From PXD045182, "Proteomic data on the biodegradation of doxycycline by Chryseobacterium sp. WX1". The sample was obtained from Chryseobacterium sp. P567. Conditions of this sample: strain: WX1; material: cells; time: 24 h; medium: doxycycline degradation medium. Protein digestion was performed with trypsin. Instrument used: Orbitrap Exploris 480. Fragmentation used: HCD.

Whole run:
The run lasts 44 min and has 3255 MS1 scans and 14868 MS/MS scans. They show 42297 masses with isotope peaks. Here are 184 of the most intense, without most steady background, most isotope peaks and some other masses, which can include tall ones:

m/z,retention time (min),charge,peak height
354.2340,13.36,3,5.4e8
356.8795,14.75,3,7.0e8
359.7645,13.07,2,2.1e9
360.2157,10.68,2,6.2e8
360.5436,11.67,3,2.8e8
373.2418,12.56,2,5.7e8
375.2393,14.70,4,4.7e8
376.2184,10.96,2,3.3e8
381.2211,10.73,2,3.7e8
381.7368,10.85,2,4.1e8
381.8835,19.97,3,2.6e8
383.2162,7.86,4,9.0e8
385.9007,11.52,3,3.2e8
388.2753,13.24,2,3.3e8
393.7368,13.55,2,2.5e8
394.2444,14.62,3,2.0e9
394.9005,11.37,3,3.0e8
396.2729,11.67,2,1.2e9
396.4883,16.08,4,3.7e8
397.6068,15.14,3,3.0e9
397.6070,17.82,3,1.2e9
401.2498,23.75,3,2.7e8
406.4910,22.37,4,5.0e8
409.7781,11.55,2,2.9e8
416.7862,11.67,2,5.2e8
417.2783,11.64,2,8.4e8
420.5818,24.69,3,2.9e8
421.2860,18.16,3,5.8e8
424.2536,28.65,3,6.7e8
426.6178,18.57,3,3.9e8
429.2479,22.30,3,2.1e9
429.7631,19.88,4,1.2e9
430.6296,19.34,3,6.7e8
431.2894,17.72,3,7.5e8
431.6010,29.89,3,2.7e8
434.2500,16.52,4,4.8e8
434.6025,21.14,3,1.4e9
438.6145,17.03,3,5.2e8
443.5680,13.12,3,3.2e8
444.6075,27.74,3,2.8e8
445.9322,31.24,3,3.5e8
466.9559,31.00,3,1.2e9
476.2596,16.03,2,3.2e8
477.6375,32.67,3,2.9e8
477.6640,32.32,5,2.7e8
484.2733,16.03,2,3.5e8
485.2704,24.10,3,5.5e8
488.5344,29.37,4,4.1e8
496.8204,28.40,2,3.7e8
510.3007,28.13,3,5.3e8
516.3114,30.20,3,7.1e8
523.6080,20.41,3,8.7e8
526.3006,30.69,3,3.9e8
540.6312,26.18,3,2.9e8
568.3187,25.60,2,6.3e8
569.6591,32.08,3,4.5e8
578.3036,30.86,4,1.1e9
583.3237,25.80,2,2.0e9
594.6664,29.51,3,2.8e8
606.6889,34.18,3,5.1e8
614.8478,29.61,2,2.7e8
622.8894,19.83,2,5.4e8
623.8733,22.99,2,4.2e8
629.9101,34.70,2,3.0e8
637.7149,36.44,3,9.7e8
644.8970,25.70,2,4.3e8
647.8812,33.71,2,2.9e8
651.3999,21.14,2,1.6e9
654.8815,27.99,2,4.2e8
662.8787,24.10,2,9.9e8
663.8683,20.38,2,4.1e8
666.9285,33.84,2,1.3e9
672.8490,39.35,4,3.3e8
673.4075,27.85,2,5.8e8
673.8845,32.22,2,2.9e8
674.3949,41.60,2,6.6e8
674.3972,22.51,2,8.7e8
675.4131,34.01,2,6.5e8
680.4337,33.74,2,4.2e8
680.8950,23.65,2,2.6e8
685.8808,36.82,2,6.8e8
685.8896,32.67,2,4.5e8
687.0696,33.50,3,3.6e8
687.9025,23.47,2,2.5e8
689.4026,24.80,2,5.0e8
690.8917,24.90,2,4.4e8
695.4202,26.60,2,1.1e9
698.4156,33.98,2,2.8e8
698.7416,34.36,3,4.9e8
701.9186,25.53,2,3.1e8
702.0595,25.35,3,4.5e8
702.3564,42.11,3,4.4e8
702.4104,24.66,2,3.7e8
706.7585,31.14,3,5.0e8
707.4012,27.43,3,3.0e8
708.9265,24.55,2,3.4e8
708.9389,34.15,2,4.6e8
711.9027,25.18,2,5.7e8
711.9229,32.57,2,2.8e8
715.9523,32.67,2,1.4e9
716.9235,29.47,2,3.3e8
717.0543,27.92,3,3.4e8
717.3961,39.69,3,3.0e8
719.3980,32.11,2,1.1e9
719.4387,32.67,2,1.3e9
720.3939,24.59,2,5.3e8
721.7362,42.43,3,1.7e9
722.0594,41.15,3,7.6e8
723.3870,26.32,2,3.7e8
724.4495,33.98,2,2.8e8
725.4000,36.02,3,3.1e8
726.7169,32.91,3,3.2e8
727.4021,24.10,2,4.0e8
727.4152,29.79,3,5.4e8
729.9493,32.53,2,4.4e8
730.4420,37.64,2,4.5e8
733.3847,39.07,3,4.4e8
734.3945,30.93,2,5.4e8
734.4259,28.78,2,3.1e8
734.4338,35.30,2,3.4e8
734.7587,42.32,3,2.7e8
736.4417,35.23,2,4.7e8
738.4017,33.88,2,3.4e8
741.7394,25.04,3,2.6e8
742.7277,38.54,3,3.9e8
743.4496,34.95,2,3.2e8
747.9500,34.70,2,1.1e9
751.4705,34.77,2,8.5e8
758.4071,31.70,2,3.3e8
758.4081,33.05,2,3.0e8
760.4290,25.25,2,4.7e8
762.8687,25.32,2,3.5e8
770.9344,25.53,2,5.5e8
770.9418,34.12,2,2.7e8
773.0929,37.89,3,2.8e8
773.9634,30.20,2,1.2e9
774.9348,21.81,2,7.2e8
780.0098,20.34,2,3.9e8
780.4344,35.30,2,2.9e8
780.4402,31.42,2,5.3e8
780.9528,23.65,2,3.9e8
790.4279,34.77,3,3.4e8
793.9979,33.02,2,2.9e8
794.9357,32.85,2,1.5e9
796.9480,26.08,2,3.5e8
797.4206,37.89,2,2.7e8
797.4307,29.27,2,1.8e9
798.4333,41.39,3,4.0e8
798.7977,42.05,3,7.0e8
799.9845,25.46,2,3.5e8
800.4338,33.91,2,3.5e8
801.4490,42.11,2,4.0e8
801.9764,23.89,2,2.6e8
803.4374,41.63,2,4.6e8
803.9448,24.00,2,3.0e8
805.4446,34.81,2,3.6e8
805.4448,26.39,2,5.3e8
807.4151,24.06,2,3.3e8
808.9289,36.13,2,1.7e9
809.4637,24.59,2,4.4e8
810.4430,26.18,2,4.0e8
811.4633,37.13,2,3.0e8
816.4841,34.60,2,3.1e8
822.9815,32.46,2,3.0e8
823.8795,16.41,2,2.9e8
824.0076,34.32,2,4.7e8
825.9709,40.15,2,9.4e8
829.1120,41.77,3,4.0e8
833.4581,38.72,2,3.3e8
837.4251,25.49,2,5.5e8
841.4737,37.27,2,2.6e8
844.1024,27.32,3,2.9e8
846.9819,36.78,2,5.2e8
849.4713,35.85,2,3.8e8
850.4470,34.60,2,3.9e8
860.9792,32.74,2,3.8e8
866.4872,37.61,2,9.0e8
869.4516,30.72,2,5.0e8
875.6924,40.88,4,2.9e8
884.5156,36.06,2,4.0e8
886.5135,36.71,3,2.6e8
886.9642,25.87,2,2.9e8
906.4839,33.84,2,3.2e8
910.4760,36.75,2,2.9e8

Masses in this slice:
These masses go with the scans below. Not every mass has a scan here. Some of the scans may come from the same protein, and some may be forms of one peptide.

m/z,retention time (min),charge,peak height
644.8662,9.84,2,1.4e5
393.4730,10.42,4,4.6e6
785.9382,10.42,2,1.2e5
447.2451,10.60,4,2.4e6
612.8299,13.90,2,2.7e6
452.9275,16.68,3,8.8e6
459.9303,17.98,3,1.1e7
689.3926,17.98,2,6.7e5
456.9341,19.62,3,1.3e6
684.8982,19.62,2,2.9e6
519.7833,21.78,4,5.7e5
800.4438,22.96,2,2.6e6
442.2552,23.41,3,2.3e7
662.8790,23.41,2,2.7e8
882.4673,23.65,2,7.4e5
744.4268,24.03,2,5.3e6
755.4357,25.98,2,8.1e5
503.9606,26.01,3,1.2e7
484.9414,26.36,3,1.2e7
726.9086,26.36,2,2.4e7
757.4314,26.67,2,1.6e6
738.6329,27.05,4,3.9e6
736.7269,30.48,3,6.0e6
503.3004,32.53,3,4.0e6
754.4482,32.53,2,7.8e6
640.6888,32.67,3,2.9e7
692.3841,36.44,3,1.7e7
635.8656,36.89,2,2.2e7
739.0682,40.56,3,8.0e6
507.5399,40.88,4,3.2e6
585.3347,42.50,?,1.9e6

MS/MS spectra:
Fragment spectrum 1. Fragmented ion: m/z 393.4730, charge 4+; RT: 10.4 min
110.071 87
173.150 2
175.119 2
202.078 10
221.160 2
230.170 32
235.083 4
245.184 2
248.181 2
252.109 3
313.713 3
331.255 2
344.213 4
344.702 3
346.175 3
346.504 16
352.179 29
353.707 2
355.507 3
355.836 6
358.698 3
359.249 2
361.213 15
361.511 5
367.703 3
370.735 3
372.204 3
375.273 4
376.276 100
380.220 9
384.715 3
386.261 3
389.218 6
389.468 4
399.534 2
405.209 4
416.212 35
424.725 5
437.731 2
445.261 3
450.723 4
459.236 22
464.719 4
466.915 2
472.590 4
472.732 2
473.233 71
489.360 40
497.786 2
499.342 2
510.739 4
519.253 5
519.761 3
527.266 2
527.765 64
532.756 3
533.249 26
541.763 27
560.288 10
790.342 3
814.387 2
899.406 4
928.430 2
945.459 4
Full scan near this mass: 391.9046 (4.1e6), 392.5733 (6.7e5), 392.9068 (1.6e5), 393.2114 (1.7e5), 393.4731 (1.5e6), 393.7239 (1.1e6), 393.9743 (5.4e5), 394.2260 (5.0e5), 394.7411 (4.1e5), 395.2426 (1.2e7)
Putative peptide: [TMT6plex]-NTDRDNHLK[TMT6plex]
Assignment confidence: 99%
Ion assignments:
immonium H	110.071
intact tag	230.170
y2++	245.184
internal NH	252.109
y3++	313.713
b1	344.213
b4++	358.698
y1-NH3	359.249
b7+++	361.511
y4++	370.735
y1	376.276
precursor-NH3++++	389.218
precursor-NH3++++ isotope	389.468
b5++	416.212
b2	445.261
b6-NH3++	464.719
b6++	473.233
y2	489.360
y6-NH3++	497.786
b7-H2O++	532.756
b7-NH3++	533.249
b7++	541.763
b3	560.288
b5-NH3	814.387
b6-NH3	928.430
b6	945.459

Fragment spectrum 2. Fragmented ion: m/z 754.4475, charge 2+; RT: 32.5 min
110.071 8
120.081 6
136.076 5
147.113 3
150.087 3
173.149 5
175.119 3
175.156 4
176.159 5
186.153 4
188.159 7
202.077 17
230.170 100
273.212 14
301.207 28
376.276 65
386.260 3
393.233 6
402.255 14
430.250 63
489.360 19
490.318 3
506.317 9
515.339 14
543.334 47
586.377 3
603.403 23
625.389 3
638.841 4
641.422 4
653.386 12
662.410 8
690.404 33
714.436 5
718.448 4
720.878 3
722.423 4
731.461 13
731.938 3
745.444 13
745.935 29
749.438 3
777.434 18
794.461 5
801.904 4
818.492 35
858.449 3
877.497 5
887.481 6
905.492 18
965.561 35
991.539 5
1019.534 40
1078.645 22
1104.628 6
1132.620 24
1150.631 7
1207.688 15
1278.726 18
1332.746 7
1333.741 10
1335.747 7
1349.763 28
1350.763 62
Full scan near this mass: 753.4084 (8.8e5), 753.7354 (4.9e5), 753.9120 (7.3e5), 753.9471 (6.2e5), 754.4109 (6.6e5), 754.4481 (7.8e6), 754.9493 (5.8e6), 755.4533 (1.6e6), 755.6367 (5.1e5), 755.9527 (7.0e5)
Putative peptide: [TMT6plex]-AELFSQNIK[TMT6plex]
Assignment confidence: 99%
Ion assignments:
immonium F	120.081
intact tag	230.170
a1	273.212
b1	301.207
y1	376.276
a2	402.255
b2	430.250
y2	489.360
a3	515.339
b3	543.334
y3-NH3	586.377
y3	603.403
a4	662.410
b4	690.404
y4-NH3	714.436
y4	731.461
precursor-H2O++	745.444
precursor-NH3++	745.935
a5	749.438
b5	777.434
y5	818.492
a6	877.497
b6-H2O	887.481
b6	905.492
y6	965.561
a7	991.539
b7	1019.534
y7	1078.645
a8	1104.628
b8	1132.620
y8	1207.688

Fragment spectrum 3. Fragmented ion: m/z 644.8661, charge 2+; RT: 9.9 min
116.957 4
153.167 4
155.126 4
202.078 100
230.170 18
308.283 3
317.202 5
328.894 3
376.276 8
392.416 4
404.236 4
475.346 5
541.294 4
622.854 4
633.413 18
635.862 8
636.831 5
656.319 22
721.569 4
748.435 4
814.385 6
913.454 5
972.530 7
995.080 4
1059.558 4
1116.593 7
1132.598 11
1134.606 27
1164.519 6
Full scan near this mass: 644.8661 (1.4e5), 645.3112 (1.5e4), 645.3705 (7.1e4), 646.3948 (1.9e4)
Putative peptide: [TMT6plex]-SSHDGTVK[TMT6plex]
Assignment confidence: 99%
Ion assignments:
intact tag	230.170
b1	317.202
y1	376.276
b2	404.236
y2	475.346
b3	541.294
y4	633.413
precursor-H2O++	635.862
b4	656.319
y5	748.435
b6	814.385
b7	913.454
y7	972.530

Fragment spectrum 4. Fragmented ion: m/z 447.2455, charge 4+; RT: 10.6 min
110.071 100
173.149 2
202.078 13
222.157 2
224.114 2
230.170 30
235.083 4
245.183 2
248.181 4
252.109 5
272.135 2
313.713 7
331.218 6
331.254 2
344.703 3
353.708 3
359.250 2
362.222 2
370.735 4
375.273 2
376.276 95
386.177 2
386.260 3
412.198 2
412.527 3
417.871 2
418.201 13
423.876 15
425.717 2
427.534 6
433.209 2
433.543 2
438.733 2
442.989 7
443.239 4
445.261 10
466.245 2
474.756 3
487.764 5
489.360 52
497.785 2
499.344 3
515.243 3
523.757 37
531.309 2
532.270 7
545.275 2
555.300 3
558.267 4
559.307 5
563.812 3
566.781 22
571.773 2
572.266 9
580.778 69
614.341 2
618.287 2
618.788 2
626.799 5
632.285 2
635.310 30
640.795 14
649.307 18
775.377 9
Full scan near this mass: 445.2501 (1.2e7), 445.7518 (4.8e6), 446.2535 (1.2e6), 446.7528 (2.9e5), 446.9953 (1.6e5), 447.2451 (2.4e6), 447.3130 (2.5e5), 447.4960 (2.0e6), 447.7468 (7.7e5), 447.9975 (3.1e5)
Against scan 1, the neutral mass is about 215.09 Da heavier. The peaks in common include that scan's y1, y2, y2++, y3++ and y4++. Moved by the same mass, divided by the ion's charge: scan 1's b1 to 559.307 (b3 here), b3 to 775.377 (b5 here), b4++ to 466.245 (b6++ here), b5++ to 523.757 (b7++ here), b6++ to 580.778 (b8++ here).
Putative peptide: [TMT6plex]-TNNTDRDNHLK[TMT6plex]
Assignment confidence: 99%
Ion assignments:
immonium H	110.071
internal NH-CO	224.114
intact tag	230.170
y2++	245.183
internal NH	252.109
internal DR	272.135
y3++	313.713
b1	331.218
y1-NH3	359.250
y4-NH3++	362.222
y4++	370.735
y1	376.276
internal RDN	386.177
b9+++	433.209
b9+++ isotope	433.543
precursor-NH3++++	442.989
precursor-NH3++++ isotope	443.239
b2	445.261
b6++	466.245
y2	489.360
y6-NH3++	497.785
b7-NH3++	515.243
b7++	523.757
a3	531.309
y7-NH3++	555.300
b3	559.307
y7++	563.812
b8-H2O++	571.773
b8-NH3++	572.266
b8++	580.778
y8++	614.341
b9-NH3++	640.795
b9++	649.307
b5	775.377

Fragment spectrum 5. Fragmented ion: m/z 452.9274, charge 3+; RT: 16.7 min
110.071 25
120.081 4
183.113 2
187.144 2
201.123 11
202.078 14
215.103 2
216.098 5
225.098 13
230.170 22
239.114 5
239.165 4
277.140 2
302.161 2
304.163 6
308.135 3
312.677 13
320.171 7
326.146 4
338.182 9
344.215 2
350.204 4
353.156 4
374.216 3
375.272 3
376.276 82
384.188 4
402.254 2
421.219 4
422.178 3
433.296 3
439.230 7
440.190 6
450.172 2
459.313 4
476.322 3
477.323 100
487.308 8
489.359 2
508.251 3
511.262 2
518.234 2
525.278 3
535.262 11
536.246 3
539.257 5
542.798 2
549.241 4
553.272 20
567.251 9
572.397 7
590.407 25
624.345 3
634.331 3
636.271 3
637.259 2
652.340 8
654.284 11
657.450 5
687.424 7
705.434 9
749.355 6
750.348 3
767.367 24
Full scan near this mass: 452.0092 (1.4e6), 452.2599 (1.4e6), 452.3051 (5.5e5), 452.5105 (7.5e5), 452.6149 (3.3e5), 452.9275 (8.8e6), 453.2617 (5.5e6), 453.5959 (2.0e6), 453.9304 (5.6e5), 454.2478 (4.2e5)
Putative peptide: ISHTNVDLTK[TMT6plex]
Assignment confidence: 99%
Ion assignments:
immonium H	110.071
b2-H2O	183.113
b2	201.123
internal VD	215.103
internal TN	216.098
internal SH	225.098
intact tag	230.170
internal HT	239.114
y2++	239.165
b5++	277.140
internal SHT-H2O	308.135
b3-H2O	320.171
internal SHT	326.146
b3	338.182
y4-H2O++	344.215
internal HTN	353.156
y1	376.276
b7++	384.188
b4-H2O	421.219
b4	439.230
internal SHTN	440.190
y2-H2O	459.313
y2	477.323
a5	525.278
b5-H2O	535.262
b5-NH3	536.246
b5	553.272
y3-H2O	572.397
y3	590.407
a6	624.345
b6-H2O	634.331
b6	652.340
y4-H2O	687.424
y4	705.434
b7-H2O	749.355
b7-NH3	750.348
b7	767.367

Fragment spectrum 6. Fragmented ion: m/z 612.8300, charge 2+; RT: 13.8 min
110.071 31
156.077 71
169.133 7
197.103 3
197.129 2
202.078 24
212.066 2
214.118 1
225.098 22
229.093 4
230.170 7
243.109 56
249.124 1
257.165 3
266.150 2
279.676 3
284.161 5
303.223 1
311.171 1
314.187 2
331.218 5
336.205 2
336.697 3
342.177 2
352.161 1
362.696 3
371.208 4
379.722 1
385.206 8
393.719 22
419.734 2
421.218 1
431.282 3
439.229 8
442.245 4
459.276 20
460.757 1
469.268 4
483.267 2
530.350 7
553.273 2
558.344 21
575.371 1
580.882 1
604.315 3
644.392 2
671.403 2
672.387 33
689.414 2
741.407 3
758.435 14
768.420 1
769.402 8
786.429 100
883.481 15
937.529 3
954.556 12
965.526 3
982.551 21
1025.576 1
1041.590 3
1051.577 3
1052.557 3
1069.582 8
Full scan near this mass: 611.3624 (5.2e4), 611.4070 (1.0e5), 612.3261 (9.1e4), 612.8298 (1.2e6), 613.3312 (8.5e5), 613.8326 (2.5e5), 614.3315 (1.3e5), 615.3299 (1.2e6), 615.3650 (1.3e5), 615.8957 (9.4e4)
Putative peptide: [TMT6plex]-TQVNNPVSH
Assignment confidence: 99%
Ion assignments:
immonium H	110.071
y1	156.077
internal PV-CO	169.133
internal PV	197.129
internal VN	214.118
y2-H2O	225.098
internal NN	229.093
intact tag	230.170
y2	243.109
internal PVS-H2O	266.150
internal PVS	284.161
a1	303.223
internal NPV	311.171
b1	331.218
y3	342.177
y4-H2O	421.218
a2	431.282
y4	439.229
b2-NH3	442.245
b2	459.276
a3	530.350
y5	553.273
b3	558.344
precursor-NH3++	604.315
a4	644.392
b4	672.387
a5	758.435
b5-H2O	768.420
b5-NH3	769.402
b5	786.429
b6	883.481
a7	954.556
b7-NH3	965.526
b7	982.551
a8	1041.590
b8-H2O	1051.577
b8-NH3	1052.557
b8	1069.582

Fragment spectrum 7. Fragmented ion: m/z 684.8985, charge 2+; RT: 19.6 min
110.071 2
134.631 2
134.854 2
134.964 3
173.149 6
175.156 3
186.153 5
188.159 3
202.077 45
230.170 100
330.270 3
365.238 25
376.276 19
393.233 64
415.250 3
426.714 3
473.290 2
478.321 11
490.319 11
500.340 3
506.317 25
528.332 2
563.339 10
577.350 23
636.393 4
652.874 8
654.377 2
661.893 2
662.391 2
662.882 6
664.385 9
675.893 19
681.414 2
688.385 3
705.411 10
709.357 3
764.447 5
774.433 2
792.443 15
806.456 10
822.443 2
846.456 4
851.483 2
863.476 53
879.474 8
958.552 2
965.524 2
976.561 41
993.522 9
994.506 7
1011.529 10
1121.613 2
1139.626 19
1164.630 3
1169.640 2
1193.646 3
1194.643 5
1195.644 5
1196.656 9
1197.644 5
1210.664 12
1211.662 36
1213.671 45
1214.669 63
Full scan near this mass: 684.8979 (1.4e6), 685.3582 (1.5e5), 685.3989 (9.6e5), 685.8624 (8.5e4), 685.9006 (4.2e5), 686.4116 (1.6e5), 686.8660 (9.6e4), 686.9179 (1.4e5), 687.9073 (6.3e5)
Putative peptide: [TMT6plex]-YIGTQSNK[TMT6plex]
Assignment confidence: 99%
Ion assignments:
intact tag	230.170
a1	365.238
y1	376.276
b1	393.233
y2-NH3	473.290
a2	478.321
y2	490.319
b2	506.317
b3	563.339
y3	577.350
a4	636.393
b4	664.385
precursor-H2O++	675.893
y4-NH3	688.385
y4	705.411
a5	764.447
b5-H2O	774.433
b5	792.443
y5	806.456
y6-NH3	846.456
a6	851.483
y6	863.476
b6	879.474
y7-H2O	958.552
a7	965.524
y7	976.561
b7	993.522

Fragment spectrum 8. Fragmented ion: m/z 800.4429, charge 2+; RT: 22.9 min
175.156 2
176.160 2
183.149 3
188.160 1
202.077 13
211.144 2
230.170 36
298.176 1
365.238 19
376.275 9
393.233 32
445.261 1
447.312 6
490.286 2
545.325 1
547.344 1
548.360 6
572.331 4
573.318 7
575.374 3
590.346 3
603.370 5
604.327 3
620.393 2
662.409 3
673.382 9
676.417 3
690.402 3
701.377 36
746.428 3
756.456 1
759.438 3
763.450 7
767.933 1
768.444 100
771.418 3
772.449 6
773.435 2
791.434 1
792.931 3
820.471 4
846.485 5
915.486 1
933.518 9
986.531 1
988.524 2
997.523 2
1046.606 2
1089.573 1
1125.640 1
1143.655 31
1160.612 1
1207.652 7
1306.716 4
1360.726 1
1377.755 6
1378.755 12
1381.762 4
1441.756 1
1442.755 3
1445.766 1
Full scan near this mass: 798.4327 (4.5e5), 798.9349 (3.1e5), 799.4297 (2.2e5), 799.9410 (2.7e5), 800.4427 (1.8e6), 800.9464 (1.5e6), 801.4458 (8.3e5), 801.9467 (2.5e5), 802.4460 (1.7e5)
Putative peptide: [TMT6plex]-YPISM[Oxidation]SQTAK[TMT6plex]
Assignment confidence: 99%
Ion assignments:
intact tag	230.170
internal PIS	298.176
a1	365.238
y1	376.275
b1	393.233
y2	447.312
b2	490.286
y3	548.360
y9-CH4SO++	572.331
a3	575.374
b3	603.370
y9++	604.327
a4	662.409
y4	676.417
b4	690.402
y5-NH3	746.428
y5	763.450
precursor-CH4SO++	768.444
b5-CH4SO	773.435
precursor-H2O++	791.434
y6-CH4SO	846.485
y7-CH4SO	933.518
b7-CH4SO	988.524
y7	997.523
y8-CH4SO	1046.606
b8-CH4SO	1089.573
y9-CH4SO	1143.655
b9-CH4SO	1160.612
y9	1207.652

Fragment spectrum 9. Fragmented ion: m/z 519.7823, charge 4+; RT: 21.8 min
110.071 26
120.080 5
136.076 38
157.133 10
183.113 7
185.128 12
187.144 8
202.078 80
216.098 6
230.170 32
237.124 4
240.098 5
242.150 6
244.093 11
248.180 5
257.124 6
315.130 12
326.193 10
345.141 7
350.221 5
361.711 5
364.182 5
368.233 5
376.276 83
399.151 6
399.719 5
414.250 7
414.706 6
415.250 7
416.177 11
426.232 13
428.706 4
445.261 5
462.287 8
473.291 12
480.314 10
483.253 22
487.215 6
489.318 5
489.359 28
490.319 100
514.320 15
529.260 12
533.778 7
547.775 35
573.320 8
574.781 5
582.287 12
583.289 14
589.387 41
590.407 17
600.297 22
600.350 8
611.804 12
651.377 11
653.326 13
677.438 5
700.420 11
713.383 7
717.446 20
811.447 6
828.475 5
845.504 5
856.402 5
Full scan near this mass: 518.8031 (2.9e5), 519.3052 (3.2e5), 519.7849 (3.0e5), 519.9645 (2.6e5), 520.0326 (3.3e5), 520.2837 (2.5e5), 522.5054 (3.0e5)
Putative peptide: [TMT6plex]-NAVHAENEAGTYTLK[TMT6plex]
Assignment confidence: 99%
Ion assignments:
immonium H	110.071
immonium Y	136.076
intact tag	230.170
internal AEN	315.130
b4++	326.193
b5++	361.711
y4-H2O++	368.233
y1	376.276
b2	415.250
b6++	426.232
b7++	483.253
y2	489.359
b3	514.320
b8++	547.775
b9-NH3++	574.781
b9++	583.289
y3	590.407
b10++	611.804
b4	651.377
b11-H2O++	653.326

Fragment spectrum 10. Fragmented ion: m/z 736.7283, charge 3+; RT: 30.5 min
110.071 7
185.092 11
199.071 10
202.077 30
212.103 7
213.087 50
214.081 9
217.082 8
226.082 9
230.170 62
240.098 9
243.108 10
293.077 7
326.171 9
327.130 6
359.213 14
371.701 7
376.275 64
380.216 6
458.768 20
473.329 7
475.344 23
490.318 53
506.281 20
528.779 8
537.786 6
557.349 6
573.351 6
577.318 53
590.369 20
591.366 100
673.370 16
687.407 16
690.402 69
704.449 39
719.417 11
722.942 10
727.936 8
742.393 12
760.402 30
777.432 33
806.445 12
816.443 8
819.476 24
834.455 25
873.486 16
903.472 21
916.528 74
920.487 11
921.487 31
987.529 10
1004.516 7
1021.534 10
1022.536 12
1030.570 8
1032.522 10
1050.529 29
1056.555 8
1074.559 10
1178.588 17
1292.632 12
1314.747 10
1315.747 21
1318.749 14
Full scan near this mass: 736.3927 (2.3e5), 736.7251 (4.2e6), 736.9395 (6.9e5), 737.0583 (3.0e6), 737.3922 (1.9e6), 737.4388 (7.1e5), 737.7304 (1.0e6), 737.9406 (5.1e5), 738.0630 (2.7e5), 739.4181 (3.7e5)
Putative peptide: [TMT6plex]-EFALSGSEQNPDITNK[TMT6plex]
Assignment confidence: 90%
Ion assignments:
internal PD-CO	185.092
internal SE-H2O	199.071
internal NP	212.103
internal PD	213.087
internal SE	217.082
intact tag	230.170
internal QN	243.108
internal PDI	326.171
internal NPD	327.130
b1	359.213
y1	376.275
y6++	458.768
y2	490.318
b2	506.281
y3-H2O	573.351
b3	577.318
y3	591.366
b4	690.402
y4	704.449
b5	777.432
b6-H2O	816.443
y5	819.476
b6	834.455
b7-H2O	903.472
y6	916.528
b7	921.487
a8	1022.536
y7	1030.570
b8-H2O	1032.522
b8	1050.529
b9	1178.588
b10	1292.632

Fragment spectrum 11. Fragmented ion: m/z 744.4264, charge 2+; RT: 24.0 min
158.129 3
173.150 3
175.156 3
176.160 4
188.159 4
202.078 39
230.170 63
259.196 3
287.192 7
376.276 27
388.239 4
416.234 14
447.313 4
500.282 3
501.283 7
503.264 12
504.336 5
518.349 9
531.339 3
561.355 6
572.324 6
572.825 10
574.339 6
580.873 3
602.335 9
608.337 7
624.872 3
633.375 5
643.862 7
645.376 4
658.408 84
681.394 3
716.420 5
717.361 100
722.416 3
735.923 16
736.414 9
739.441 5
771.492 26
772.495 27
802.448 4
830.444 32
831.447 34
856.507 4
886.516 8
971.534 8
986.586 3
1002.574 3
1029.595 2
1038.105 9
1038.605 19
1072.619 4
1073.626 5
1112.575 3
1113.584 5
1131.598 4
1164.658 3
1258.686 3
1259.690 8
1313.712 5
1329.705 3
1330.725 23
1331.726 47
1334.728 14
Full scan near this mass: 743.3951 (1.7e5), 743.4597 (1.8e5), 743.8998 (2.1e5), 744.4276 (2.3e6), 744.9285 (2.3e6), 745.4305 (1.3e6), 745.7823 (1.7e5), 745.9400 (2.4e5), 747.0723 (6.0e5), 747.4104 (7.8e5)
Putative peptide: [TMT6plex]-GESVDIPGQK[TMT6plex]
Assignment confidence: 99%
Ion assignments:
intact tag	230.170
a1	259.196
b1	287.192
y1	376.276
a2	388.239
b2	416.234
b3	503.264
y2	504.336
y3	561.355
a4	574.339
b4	602.335
y4	658.408
b5	717.361
y5	771.492
a6	802.448
b6	830.444
b6 isotope	831.447
y6	886.516
y8	1072.619
y8 isotope	1073.626
b9	1112.575

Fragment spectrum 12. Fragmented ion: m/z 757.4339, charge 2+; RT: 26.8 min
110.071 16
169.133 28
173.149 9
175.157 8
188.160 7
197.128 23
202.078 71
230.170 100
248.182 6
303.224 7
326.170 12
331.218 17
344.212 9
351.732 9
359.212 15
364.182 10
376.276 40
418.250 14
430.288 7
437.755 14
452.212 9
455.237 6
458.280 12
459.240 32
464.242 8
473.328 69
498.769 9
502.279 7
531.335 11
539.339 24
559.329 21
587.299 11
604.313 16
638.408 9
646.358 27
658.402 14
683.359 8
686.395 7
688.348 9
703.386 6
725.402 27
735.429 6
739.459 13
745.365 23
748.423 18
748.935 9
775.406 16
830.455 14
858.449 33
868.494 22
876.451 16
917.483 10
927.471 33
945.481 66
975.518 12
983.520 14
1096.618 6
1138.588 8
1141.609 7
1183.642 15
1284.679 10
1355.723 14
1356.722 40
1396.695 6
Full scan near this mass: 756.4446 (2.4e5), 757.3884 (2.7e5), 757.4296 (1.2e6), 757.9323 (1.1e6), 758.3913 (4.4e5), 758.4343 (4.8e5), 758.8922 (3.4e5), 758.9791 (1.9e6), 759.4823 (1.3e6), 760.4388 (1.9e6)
Putative peptide: [TMT6plex]-TSLDETVYK[TMT6plex]
Assignment confidence: 90%
Ion assignments:
intact tag	230.170
a1	303.224
b1	331.218
y1	376.276
b2	418.250
b3	531.335
y2	539.339
y3	638.408
b4	646.358
y4	739.459
precursor-H2O++	748.423
b5	775.406
b6-H2O	858.449
y5	868.494
b6	876.451
b7	975.518
y6	983.520
y7	1096.618
b8	1138.588
y8	1183.642

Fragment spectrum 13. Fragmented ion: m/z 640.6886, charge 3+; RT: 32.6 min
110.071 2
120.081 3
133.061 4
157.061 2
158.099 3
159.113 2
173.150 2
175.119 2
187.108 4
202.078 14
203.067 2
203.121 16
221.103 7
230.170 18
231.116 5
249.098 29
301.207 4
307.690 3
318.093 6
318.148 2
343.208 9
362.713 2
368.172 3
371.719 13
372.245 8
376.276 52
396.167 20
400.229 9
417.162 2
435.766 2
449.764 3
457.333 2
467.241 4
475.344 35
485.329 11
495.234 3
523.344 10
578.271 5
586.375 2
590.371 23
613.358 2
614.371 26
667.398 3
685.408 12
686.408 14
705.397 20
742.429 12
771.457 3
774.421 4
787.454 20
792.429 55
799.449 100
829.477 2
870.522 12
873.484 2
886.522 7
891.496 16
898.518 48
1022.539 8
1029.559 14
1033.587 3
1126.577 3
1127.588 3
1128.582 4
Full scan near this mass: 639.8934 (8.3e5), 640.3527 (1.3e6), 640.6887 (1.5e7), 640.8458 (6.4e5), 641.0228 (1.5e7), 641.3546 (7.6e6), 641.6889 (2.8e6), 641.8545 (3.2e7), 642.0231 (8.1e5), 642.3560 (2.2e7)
Putative peptide: [TMT6plex]-AALEAGGVMVSDDVK[TMT6plex]
Assignment confidence: 99%
Ion assignments:
internal VS-CO	159.113
internal VS	187.108
internal SD	203.067
internal VM-CO	203.121
intact tag	230.170
internal VM	231.116
b1	301.207
internal SDD	318.093
internal MVS	318.148
b2	372.245
y1	376.276
internal VSDD	417.162
a3	457.333
y2	475.344
b3	485.329
a4	586.375
y3	590.371
b4	614.371
b5-H2O	667.398
b5	685.408
y4	705.397
b6	742.429
a7	771.457
y5-H2O	774.421
y5	792.429
b7	799.449
a8	870.522
y6-H2O	873.484
y6	891.496
b8	898.518
y7	1022.539
b9	1029.559

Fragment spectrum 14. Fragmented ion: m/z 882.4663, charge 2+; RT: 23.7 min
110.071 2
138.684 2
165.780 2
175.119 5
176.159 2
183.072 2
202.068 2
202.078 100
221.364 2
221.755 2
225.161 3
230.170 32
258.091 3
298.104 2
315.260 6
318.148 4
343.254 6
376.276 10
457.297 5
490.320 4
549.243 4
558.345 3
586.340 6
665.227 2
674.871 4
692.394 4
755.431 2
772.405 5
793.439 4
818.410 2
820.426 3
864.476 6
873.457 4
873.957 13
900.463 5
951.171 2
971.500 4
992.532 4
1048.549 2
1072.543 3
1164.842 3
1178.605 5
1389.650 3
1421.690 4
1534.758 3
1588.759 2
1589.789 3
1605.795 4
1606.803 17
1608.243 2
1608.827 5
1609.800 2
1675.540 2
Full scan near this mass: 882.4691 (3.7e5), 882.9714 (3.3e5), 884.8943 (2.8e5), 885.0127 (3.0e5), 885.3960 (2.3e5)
Putative peptide: [TMT6plex]-INEGEQATW[Oxidation]NK[TMT6plex]
Assignment confidence: 90%
Ion assignments:
intact tag	230.170
a1	315.260
b1	343.254
y1	376.276
b2	457.297
y2	490.320
a3	558.345
b3	586.340
y3	692.394
b5	772.405
y4	793.439
y5	864.476
precursor-H2O++	873.457
precursor-NH3++	873.957
b6	900.463
b7	971.500
y6	992.532
b8	1072.543
y8	1178.605
y10	1421.690

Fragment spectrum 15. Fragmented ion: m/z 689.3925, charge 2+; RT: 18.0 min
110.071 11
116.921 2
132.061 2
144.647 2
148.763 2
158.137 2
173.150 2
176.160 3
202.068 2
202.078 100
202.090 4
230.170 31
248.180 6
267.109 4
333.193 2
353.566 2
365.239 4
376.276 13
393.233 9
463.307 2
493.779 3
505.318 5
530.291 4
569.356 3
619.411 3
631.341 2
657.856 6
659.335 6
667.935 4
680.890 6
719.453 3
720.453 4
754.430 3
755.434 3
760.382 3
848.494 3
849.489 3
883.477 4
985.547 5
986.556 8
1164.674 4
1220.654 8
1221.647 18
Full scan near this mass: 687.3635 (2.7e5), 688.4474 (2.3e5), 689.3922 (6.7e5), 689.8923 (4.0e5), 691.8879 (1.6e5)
Putative peptide: [TMT6plex]-YHETLEK[TMT6plex]
Assignment confidence: 99%
Ion assignments:
immonium H	110.071
intact tag	230.170
a1	365.239
y1	376.276
b1	393.233
y2	505.318
b2	530.291
a3	631.341
b3	659.335
y4	719.453
b4	760.382
y5	848.494
y5 isotope	849.489
y6	985.547

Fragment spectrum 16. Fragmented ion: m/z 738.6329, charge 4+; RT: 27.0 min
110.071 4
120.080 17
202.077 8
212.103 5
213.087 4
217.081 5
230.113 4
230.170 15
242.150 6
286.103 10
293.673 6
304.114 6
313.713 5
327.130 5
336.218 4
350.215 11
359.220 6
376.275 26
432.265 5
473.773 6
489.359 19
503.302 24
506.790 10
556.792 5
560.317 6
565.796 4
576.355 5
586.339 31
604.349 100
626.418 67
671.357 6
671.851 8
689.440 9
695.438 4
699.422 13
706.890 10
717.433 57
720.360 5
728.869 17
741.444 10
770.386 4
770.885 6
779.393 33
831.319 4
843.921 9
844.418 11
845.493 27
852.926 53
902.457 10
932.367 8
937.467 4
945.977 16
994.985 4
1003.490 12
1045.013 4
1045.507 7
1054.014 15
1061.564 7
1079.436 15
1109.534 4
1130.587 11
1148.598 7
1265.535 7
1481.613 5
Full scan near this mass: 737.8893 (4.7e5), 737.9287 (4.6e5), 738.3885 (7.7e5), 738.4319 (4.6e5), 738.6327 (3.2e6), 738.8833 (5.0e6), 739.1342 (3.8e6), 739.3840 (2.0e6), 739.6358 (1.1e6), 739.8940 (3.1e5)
Compared with scan 4, this peptide measures about 1165.55 Da heavier. Recurring here: that scan's y1, y2 and y3++.
Putative peptide: [TMT6plex]-TTATIQTDSVFTNNTDRDN[Deamidated]HLK[TMT6plex]
Assignment confidence: 99%
Ion assignments:
immonium H	110.071
immonium F	120.080
internal QT-H2O	212.103
internal TD	217.081
internal QT	230.113
intact tag	230.170
internal IQ	242.150
internal TDS-H2O	286.103
internal TDS	304.114
y3++	313.713
y1	376.275
b2	432.265
y2	489.359
b3	503.302
y6++	506.790
a4	576.355
b4-H2O	586.339
b4	604.349
y3	626.418
y9++	671.851
a5	689.440
b5-H2O	699.422
b5	717.433
y10-NH3++	720.360
y10++	728.869
y4	741.444
y11-H2O++	770.386
y11-NH3++	770.885
y11++	779.393
y12-H2O++	843.921
y12-NH3++	844.418
b6	845.493
y12++	852.926
y13++	902.457
y14-NH3++	937.467
y14++	945.977
y15-NH3++	994.985
y15++	1003.490
y16-H2O++	1045.013
y16-NH3++	1045.507
y16++	1054.014
b8	1061.564
y17-NH3++	1109.534
b9-H2O	1130.587
b9	1148.598

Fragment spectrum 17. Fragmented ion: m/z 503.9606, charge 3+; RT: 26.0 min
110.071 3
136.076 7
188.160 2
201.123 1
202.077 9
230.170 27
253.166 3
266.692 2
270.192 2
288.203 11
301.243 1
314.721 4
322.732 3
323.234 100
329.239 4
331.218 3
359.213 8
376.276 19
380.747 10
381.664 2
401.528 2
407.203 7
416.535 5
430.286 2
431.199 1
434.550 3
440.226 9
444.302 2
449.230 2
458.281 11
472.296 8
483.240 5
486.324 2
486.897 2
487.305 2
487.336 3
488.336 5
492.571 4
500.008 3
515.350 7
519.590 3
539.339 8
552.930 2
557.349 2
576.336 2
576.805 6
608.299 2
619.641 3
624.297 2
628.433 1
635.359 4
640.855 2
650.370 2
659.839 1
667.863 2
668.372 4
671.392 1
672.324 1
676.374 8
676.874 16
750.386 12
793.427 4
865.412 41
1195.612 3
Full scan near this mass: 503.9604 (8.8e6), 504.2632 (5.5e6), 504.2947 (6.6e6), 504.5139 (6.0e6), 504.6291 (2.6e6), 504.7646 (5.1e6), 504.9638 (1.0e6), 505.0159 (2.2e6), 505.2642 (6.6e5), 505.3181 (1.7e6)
Putative peptide: [TMT6plex]-ELYDDIRK[TMT6plex]
Assignment confidence: 99%
Ion assignments:
immonium Y	136.076
intact tag	230.170
y2++	266.692
internal IR	270.192
y3-NH3++	314.721
y3++	323.234
a1	331.218
b1	359.213
y1	376.276
y4++	380.747
a2	444.302
b2	472.296
y2-NH3	515.350
y7++	576.336
y3-NH3	628.433
b3	635.359
b4	750.386
b5	865.412

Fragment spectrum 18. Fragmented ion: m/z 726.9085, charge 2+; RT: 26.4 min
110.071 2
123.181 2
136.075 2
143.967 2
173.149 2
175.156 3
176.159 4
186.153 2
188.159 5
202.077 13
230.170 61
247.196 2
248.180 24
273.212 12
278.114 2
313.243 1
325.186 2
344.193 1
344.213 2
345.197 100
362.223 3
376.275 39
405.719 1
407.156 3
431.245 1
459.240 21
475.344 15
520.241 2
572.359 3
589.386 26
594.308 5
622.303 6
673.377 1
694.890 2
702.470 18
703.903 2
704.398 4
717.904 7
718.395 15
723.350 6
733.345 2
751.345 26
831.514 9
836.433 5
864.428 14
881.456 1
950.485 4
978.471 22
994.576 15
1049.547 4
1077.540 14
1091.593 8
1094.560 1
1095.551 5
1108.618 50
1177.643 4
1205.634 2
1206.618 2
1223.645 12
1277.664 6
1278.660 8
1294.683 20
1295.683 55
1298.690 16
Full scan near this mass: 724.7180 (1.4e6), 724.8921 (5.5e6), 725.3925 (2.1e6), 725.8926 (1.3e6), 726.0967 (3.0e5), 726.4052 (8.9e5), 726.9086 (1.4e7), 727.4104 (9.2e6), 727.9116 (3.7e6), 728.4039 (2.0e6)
Putative peptide: [TMT6plex]-N[Deamidated]NYEINVK[TMT6plex]
Assignment confidence: 98%
Ion assignments:
immonium Y	136.075
intact tag	230.170
internal NY	278.114
b1	345.197
y1	376.275
internal NYE	407.156
a2	431.245
b2	459.240
y2	475.344
internal NYEI	520.241
y3-NH3	572.359
y3	589.386
a3	594.308
b3	622.303
y4	702.470
precursor-H2O++	717.904
precursor-NH3++	718.395
a4	723.350
b4	751.345
y5	831.514
a5	836.433
b5	864.428
b6	978.471
y6	994.576
a7	1049.547
b7	1077.540
y7-NH3	1091.593
y7	1108.618

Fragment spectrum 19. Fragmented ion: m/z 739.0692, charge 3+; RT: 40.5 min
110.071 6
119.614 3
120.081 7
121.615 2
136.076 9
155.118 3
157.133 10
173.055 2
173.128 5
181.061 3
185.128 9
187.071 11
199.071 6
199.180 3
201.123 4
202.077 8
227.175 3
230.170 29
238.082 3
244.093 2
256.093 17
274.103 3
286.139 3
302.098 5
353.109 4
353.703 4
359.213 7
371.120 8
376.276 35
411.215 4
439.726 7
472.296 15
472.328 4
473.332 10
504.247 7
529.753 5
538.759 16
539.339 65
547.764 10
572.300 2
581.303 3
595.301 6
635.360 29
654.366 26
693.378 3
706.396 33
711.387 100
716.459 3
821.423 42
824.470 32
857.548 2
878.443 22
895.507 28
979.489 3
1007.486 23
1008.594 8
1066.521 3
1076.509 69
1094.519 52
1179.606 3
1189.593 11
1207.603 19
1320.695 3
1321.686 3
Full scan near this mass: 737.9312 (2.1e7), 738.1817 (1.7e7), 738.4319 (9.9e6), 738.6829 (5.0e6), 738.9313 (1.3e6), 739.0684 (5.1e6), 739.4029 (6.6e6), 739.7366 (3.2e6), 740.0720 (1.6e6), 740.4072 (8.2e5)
Putative peptide: [TMT6plex]-EIYADGESIIALGDYK[TMT6plex]
Assignment confidence: 99%
Ion assignments:
immonium Y	136.076
internal IA-CO	157.133
internal DG	173.055
internal SI-CO	173.128
internal IA	185.128
internal AD	187.071
internal II-CO	199.180
internal SI	201.123
internal II	227.175
intact tag	230.170
internal ADG	244.093
internal GES-H2O	256.093
internal GES	274.103
internal LGD	286.139
internal DGE	302.098
b1	359.213
y1	376.276
b2	472.296
y2	539.339
b3	635.360
y3	654.366
y4-H2O	693.378
b4	706.396
y4	711.387
b5	821.423
y5	824.470
b6	878.443
y6	895.507
a7	979.489
b7	1007.486
y7	1008.594
a8	1066.521
b8-H2O	1076.509
b8	1094.519
a9	1179.606
b9-H2O	1189.593
b9	1207.603
b10	1320.695

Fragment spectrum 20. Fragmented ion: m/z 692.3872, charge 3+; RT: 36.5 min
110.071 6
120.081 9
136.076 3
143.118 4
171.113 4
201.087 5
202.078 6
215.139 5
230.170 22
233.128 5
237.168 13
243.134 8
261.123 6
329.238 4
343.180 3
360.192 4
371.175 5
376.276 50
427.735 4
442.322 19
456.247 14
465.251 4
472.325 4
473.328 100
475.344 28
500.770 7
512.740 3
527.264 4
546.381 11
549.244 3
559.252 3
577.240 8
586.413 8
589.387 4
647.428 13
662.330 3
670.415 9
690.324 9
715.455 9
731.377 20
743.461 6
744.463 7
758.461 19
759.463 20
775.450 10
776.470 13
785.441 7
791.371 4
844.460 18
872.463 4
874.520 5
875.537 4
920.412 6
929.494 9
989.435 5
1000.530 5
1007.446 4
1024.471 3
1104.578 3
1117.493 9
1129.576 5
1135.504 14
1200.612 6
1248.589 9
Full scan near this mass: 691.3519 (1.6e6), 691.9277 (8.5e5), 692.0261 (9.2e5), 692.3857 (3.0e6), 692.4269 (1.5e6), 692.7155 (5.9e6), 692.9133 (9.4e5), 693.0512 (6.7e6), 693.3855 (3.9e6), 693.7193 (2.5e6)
Putative peptide: [TMT6plex]-VLPMN[Deamidated]SGAEAVETAVK[TMT6plex]
Assignment confidence: 99%
Ion assignments:
intact tag	230.170
b1	329.238
y1	376.276
b2	442.322
y2	475.344
y3	546.381
y4	647.428
b4	670.415
y5-H2O	758.461
y5	776.470
b5	785.441
y6	875.537
b7	929.494
b8	1000.530
b9	1129.576
b10	1200.612

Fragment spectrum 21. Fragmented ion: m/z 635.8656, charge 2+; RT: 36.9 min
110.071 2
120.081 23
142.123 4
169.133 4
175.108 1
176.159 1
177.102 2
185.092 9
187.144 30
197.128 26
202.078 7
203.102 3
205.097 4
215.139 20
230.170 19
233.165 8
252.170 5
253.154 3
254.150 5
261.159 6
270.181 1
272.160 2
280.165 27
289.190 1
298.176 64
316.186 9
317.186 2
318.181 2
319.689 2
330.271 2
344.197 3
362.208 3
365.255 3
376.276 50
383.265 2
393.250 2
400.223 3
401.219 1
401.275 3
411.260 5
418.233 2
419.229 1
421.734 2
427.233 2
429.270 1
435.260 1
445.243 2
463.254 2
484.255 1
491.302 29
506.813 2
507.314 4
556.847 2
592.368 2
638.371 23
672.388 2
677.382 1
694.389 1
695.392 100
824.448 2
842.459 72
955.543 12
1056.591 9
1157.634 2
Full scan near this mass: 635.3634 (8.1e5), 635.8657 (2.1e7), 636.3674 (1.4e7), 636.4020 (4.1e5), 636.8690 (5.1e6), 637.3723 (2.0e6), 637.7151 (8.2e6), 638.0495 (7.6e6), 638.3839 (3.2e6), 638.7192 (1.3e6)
Putative peptide: ITTLFGFDK[TMT6plex]
Assignment confidence: 99%
Ion assignments:
immonium F	120.081
internal TT-CO	175.108
internal FG-CO	177.102
internal TT-H2O	185.092
a2	187.144
b2-H2O	197.128
internal TT	203.102
internal FG	205.097
b2	215.139
intact tag	230.170
internal LF-CO	233.165
internal LF	261.159
b3-H2O	298.176
b3	316.186
internal LFG	318.181
internal TLF-H2O	344.197
internal TLF	362.208
y1	376.276
a4	401.275
b4-H2O	411.260
internal TLFG	419.229
y5++	421.734
b4	429.270
internal TTLF	463.254
y2	491.302
y3	638.371
y4-H2O	677.382
y4	695.392
y5-H2O	824.448
y5	842.459
y6	955.543
y7	1056.591
y8	1157.634

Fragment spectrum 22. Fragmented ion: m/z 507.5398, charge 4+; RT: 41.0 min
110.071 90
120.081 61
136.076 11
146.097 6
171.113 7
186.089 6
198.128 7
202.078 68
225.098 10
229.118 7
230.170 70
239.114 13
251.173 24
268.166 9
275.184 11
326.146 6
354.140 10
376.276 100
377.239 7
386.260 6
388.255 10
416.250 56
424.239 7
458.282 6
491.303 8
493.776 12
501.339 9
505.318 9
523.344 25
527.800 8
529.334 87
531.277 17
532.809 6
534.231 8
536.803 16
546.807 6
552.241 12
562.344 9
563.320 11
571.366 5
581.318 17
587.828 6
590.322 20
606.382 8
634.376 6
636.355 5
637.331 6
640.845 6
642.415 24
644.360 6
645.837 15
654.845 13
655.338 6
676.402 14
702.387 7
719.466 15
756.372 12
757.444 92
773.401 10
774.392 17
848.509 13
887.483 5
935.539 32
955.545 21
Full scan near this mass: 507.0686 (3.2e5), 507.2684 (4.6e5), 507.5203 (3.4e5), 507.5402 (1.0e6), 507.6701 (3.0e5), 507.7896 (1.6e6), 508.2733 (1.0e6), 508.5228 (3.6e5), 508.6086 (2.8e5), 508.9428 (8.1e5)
Putative peptide: [TMT6plex]-WILDPTHSEIT[Dehydrated]FK[TMT6plex]
Assignment confidence: 85%
Other possibilities: something unlisted, probability 15%
Ion assignments:
immonium H	110.071
immonium F	120.081
internal HS	225.098
internal LD	229.118
intact tag	230.170
internal TH	239.114
internal THS	326.146
internal HSE	354.140
y1	376.276
a1	388.255
b1	416.250
y9+++	424.239
a2	501.339
y2	523.344
y7-H2O++	527.800
b2	529.334
y7++	536.803
b7++	546.807
internal PTHSE	552.241
b8-H2O++	581.318
b8++	590.322
y3	606.382
b3	642.415
b9-H2O++	645.837
b9++	654.845
b10-H2O++	702.387
y4	719.466
b4	757.444
y5	848.509
y6	935.539
b6	955.545

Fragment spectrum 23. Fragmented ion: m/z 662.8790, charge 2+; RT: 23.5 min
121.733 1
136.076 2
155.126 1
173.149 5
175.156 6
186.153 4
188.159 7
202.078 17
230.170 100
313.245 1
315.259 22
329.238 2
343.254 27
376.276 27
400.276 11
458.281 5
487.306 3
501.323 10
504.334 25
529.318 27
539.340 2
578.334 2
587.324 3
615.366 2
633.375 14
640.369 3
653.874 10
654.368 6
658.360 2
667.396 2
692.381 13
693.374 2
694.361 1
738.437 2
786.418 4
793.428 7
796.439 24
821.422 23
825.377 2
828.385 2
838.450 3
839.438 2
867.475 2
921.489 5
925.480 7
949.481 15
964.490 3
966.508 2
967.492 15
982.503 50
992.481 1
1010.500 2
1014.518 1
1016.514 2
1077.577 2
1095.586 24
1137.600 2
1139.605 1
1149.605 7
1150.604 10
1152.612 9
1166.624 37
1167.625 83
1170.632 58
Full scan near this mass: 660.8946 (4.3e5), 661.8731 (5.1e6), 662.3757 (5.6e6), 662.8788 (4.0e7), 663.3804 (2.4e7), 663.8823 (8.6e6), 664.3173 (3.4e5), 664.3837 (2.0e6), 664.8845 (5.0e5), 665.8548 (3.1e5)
Putative peptide: [TMT6plex]-LGEYEQK[TMT6plex]
Assignment confidence: 99%
Ion assignments:
immonium Y	136.076
intact tag	230.170
a1	315.259
b1	343.254
y1	376.276
b2	400.276
y2-NH3	487.306
a3	501.323
y2	504.334
b3	529.318
y3-H2O	615.366
y3	633.375
precursor-H2O++	653.874
precursor-NH3++	654.368
b4	692.381
a5	793.428
y4	796.439
b5	821.422
a6	921.489
y5	925.480
b6	949.481
y6-H2O	964.490
y6	982.503

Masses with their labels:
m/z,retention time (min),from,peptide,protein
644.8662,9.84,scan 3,[TMT6plex]-SSHDGTVK[TMT6plex],YceI family protein (A0AAD0Z3Z6)
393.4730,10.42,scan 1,[TMT6plex]-NTDRDNHLK[TMT6plex],Polyisoprenoid-binding protein (A0A411DPE3)
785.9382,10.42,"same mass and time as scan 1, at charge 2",[TMT6plex]-NTDRDNHLK[TMT6plex],Polyisoprenoid-binding protein (A0A411DPE3)
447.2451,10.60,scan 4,[TMT6plex]-TNNTDRDNHLK[TMT6plex],Polyisoprenoid-binding protein (A0A411DPE3)
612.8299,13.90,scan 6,[TMT6plex]-TQVNNPVSH,Bifunctional NAD pyrophosphatase/5'-nucleotidase (A0A411DPU3)
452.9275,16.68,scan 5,ISHTNVDLTK[TMT6plex],Bifunctional NAD pyrophosphatase/5'-nucleotidase (A0A411DPU3)
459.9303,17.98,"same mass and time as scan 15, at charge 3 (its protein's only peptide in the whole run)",[TMT6plex]-YHETLEK[TMT6plex],Trehalase (A0A411DK96) (rests on one peptide)
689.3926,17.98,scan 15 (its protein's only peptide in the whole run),[TMT6plex]-YHETLEK[TMT6plex],Trehalase (A0A411DK96) (rests on one peptide)
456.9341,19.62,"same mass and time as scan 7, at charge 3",[TMT6plex]-YIGTQSNK[TMT6plex],Peptidase M16 (A0A0N0IWD5)
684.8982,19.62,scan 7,[TMT6plex]-YIGTQSNK[TMT6plex],Peptidase M16 (A0A0N0IWD5)
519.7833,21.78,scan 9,[TMT6plex]-NAVHAENEAGTYTLK[TMT6plex],bamA
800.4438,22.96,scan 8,[TMT6plex]-YPISM[Oxidation]SQTAK[TMT6plex],bamA
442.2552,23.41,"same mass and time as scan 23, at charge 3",[TMT6plex]-LGEYEQK[TMT6plex],rocD
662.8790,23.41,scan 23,[TMT6plex]-LGEYEQK[TMT6plex],rocD
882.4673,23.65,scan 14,[TMT6plex]-INEGEQATW[Oxidation]NK[TMT6plex],bamA
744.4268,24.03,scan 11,[TMT6plex]-GESVDIPGQK[TMT6plex],bamA
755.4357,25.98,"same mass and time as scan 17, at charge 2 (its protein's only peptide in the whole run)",[TMT6plex]-ELYDDIRK[TMT6plex],Aromatic amino acid lyase (A0A411DNT8) (rests on one peptide)
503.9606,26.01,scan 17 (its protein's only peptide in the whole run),[TMT6plex]-ELYDDIRK[TMT6plex],Aromatic amino acid lyase (A0A411DNT8) (rests on one peptide)
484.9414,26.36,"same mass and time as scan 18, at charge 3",[TMT6plex]-N[Deamidated]NYEINVK[TMT6plex],bamA
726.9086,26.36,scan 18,[TMT6plex]-N[Deamidated]NYEINVK[TMT6plex],bamA
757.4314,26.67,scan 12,[TMT6plex]-TSLDETVYK[TMT6plex],Peptidase M16 (A0A0N0IWD5)
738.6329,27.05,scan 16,[TMT6plex]-TTATIQTDSVFTNNTDRDN[Deamidated]HLK[TMT6plex],Polyisoprenoid-binding protein (A0A411DPE3)
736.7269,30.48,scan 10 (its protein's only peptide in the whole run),[TMT6plex]-EFALSGSEQNPDITNK[TMT6plex],FAD-binding dehydrogenase (A0A411DL24) (rests on one peptide)
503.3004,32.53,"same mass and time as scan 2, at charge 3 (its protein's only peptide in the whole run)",[TMT6plex]-AELFSQNIK[TMT6plex],SDR family oxidoreductase (A0A411DLA3) (rests on one peptide)
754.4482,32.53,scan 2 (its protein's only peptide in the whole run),[TMT6plex]-AELFSQNIK[TMT6plex],SDR family oxidoreductase (A0A411DLA3) (rests on one peptide)
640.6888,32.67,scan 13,[TMT6plex]-AALEAGGVMVSDDVK[TMT6plex],Polyisoprenoid-binding protein (A0A411DPE3)
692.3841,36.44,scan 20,[TMT6plex]-VLPMN[Deamidated]SGAEAVETAVK[TMT6plex],rocD
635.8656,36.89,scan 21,ITTLFGFDK[TMT6plex],rocD
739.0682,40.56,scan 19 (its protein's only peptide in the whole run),[TMT6plex]-EIYADGESIIALGDYK[TMT6plex],AAA family ATPase (A0A0N0ZUK8) (rests on one peptide)
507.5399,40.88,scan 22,[TMT6plex]-WILDPTHSEIT[Dehydrated]FK[TMT6plex],Polyisoprenoid-binding protein (A0A411DPE3)
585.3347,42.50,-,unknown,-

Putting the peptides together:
- Scans 1, 4, 13, 16 and 22: 5 peptides of Polyisoprenoid-binding protein (EU348_13905, A0A411DPE3, Chryseobacterium indologenes). These scans cover residues 5-17, 49-70 and 145-159 of its 170 residues.
- Scans 5 and 6: 2 peptides of Bifunctional NAD pyrophosphatase/5'-nucleotidase (EU348_14820, A0A411DPU3, Chryseobacterium indologenes). These scans cover residues 66-75 and 160-168 of its 251 residues.
- Scans 7 and 12: 2 peptides of Peptidase M16 (AOB46_09135, A0A0N0IWD5, Chryseobacterium indologenes). These scans cover residues 171-179 and 842-849 of its 970 residues.
- Scans 8, 9, 11, 14 and 18: 5 peptides of Outer membrane protein assembly factor BamA (bamA, A0A411DNP8, Chryseobacterium indologenes). These scans cover residues 31-45, 69-78, 280-287, 377-387 and 764-773 of its 844 residues.
- Scans 20, 21 and 23: 3 peptides of ornithine aminotransferase (rocD, A0AAD0YWK2, Chryseobacterium indologenes). These scans cover residues 90-121 of its 416 residues.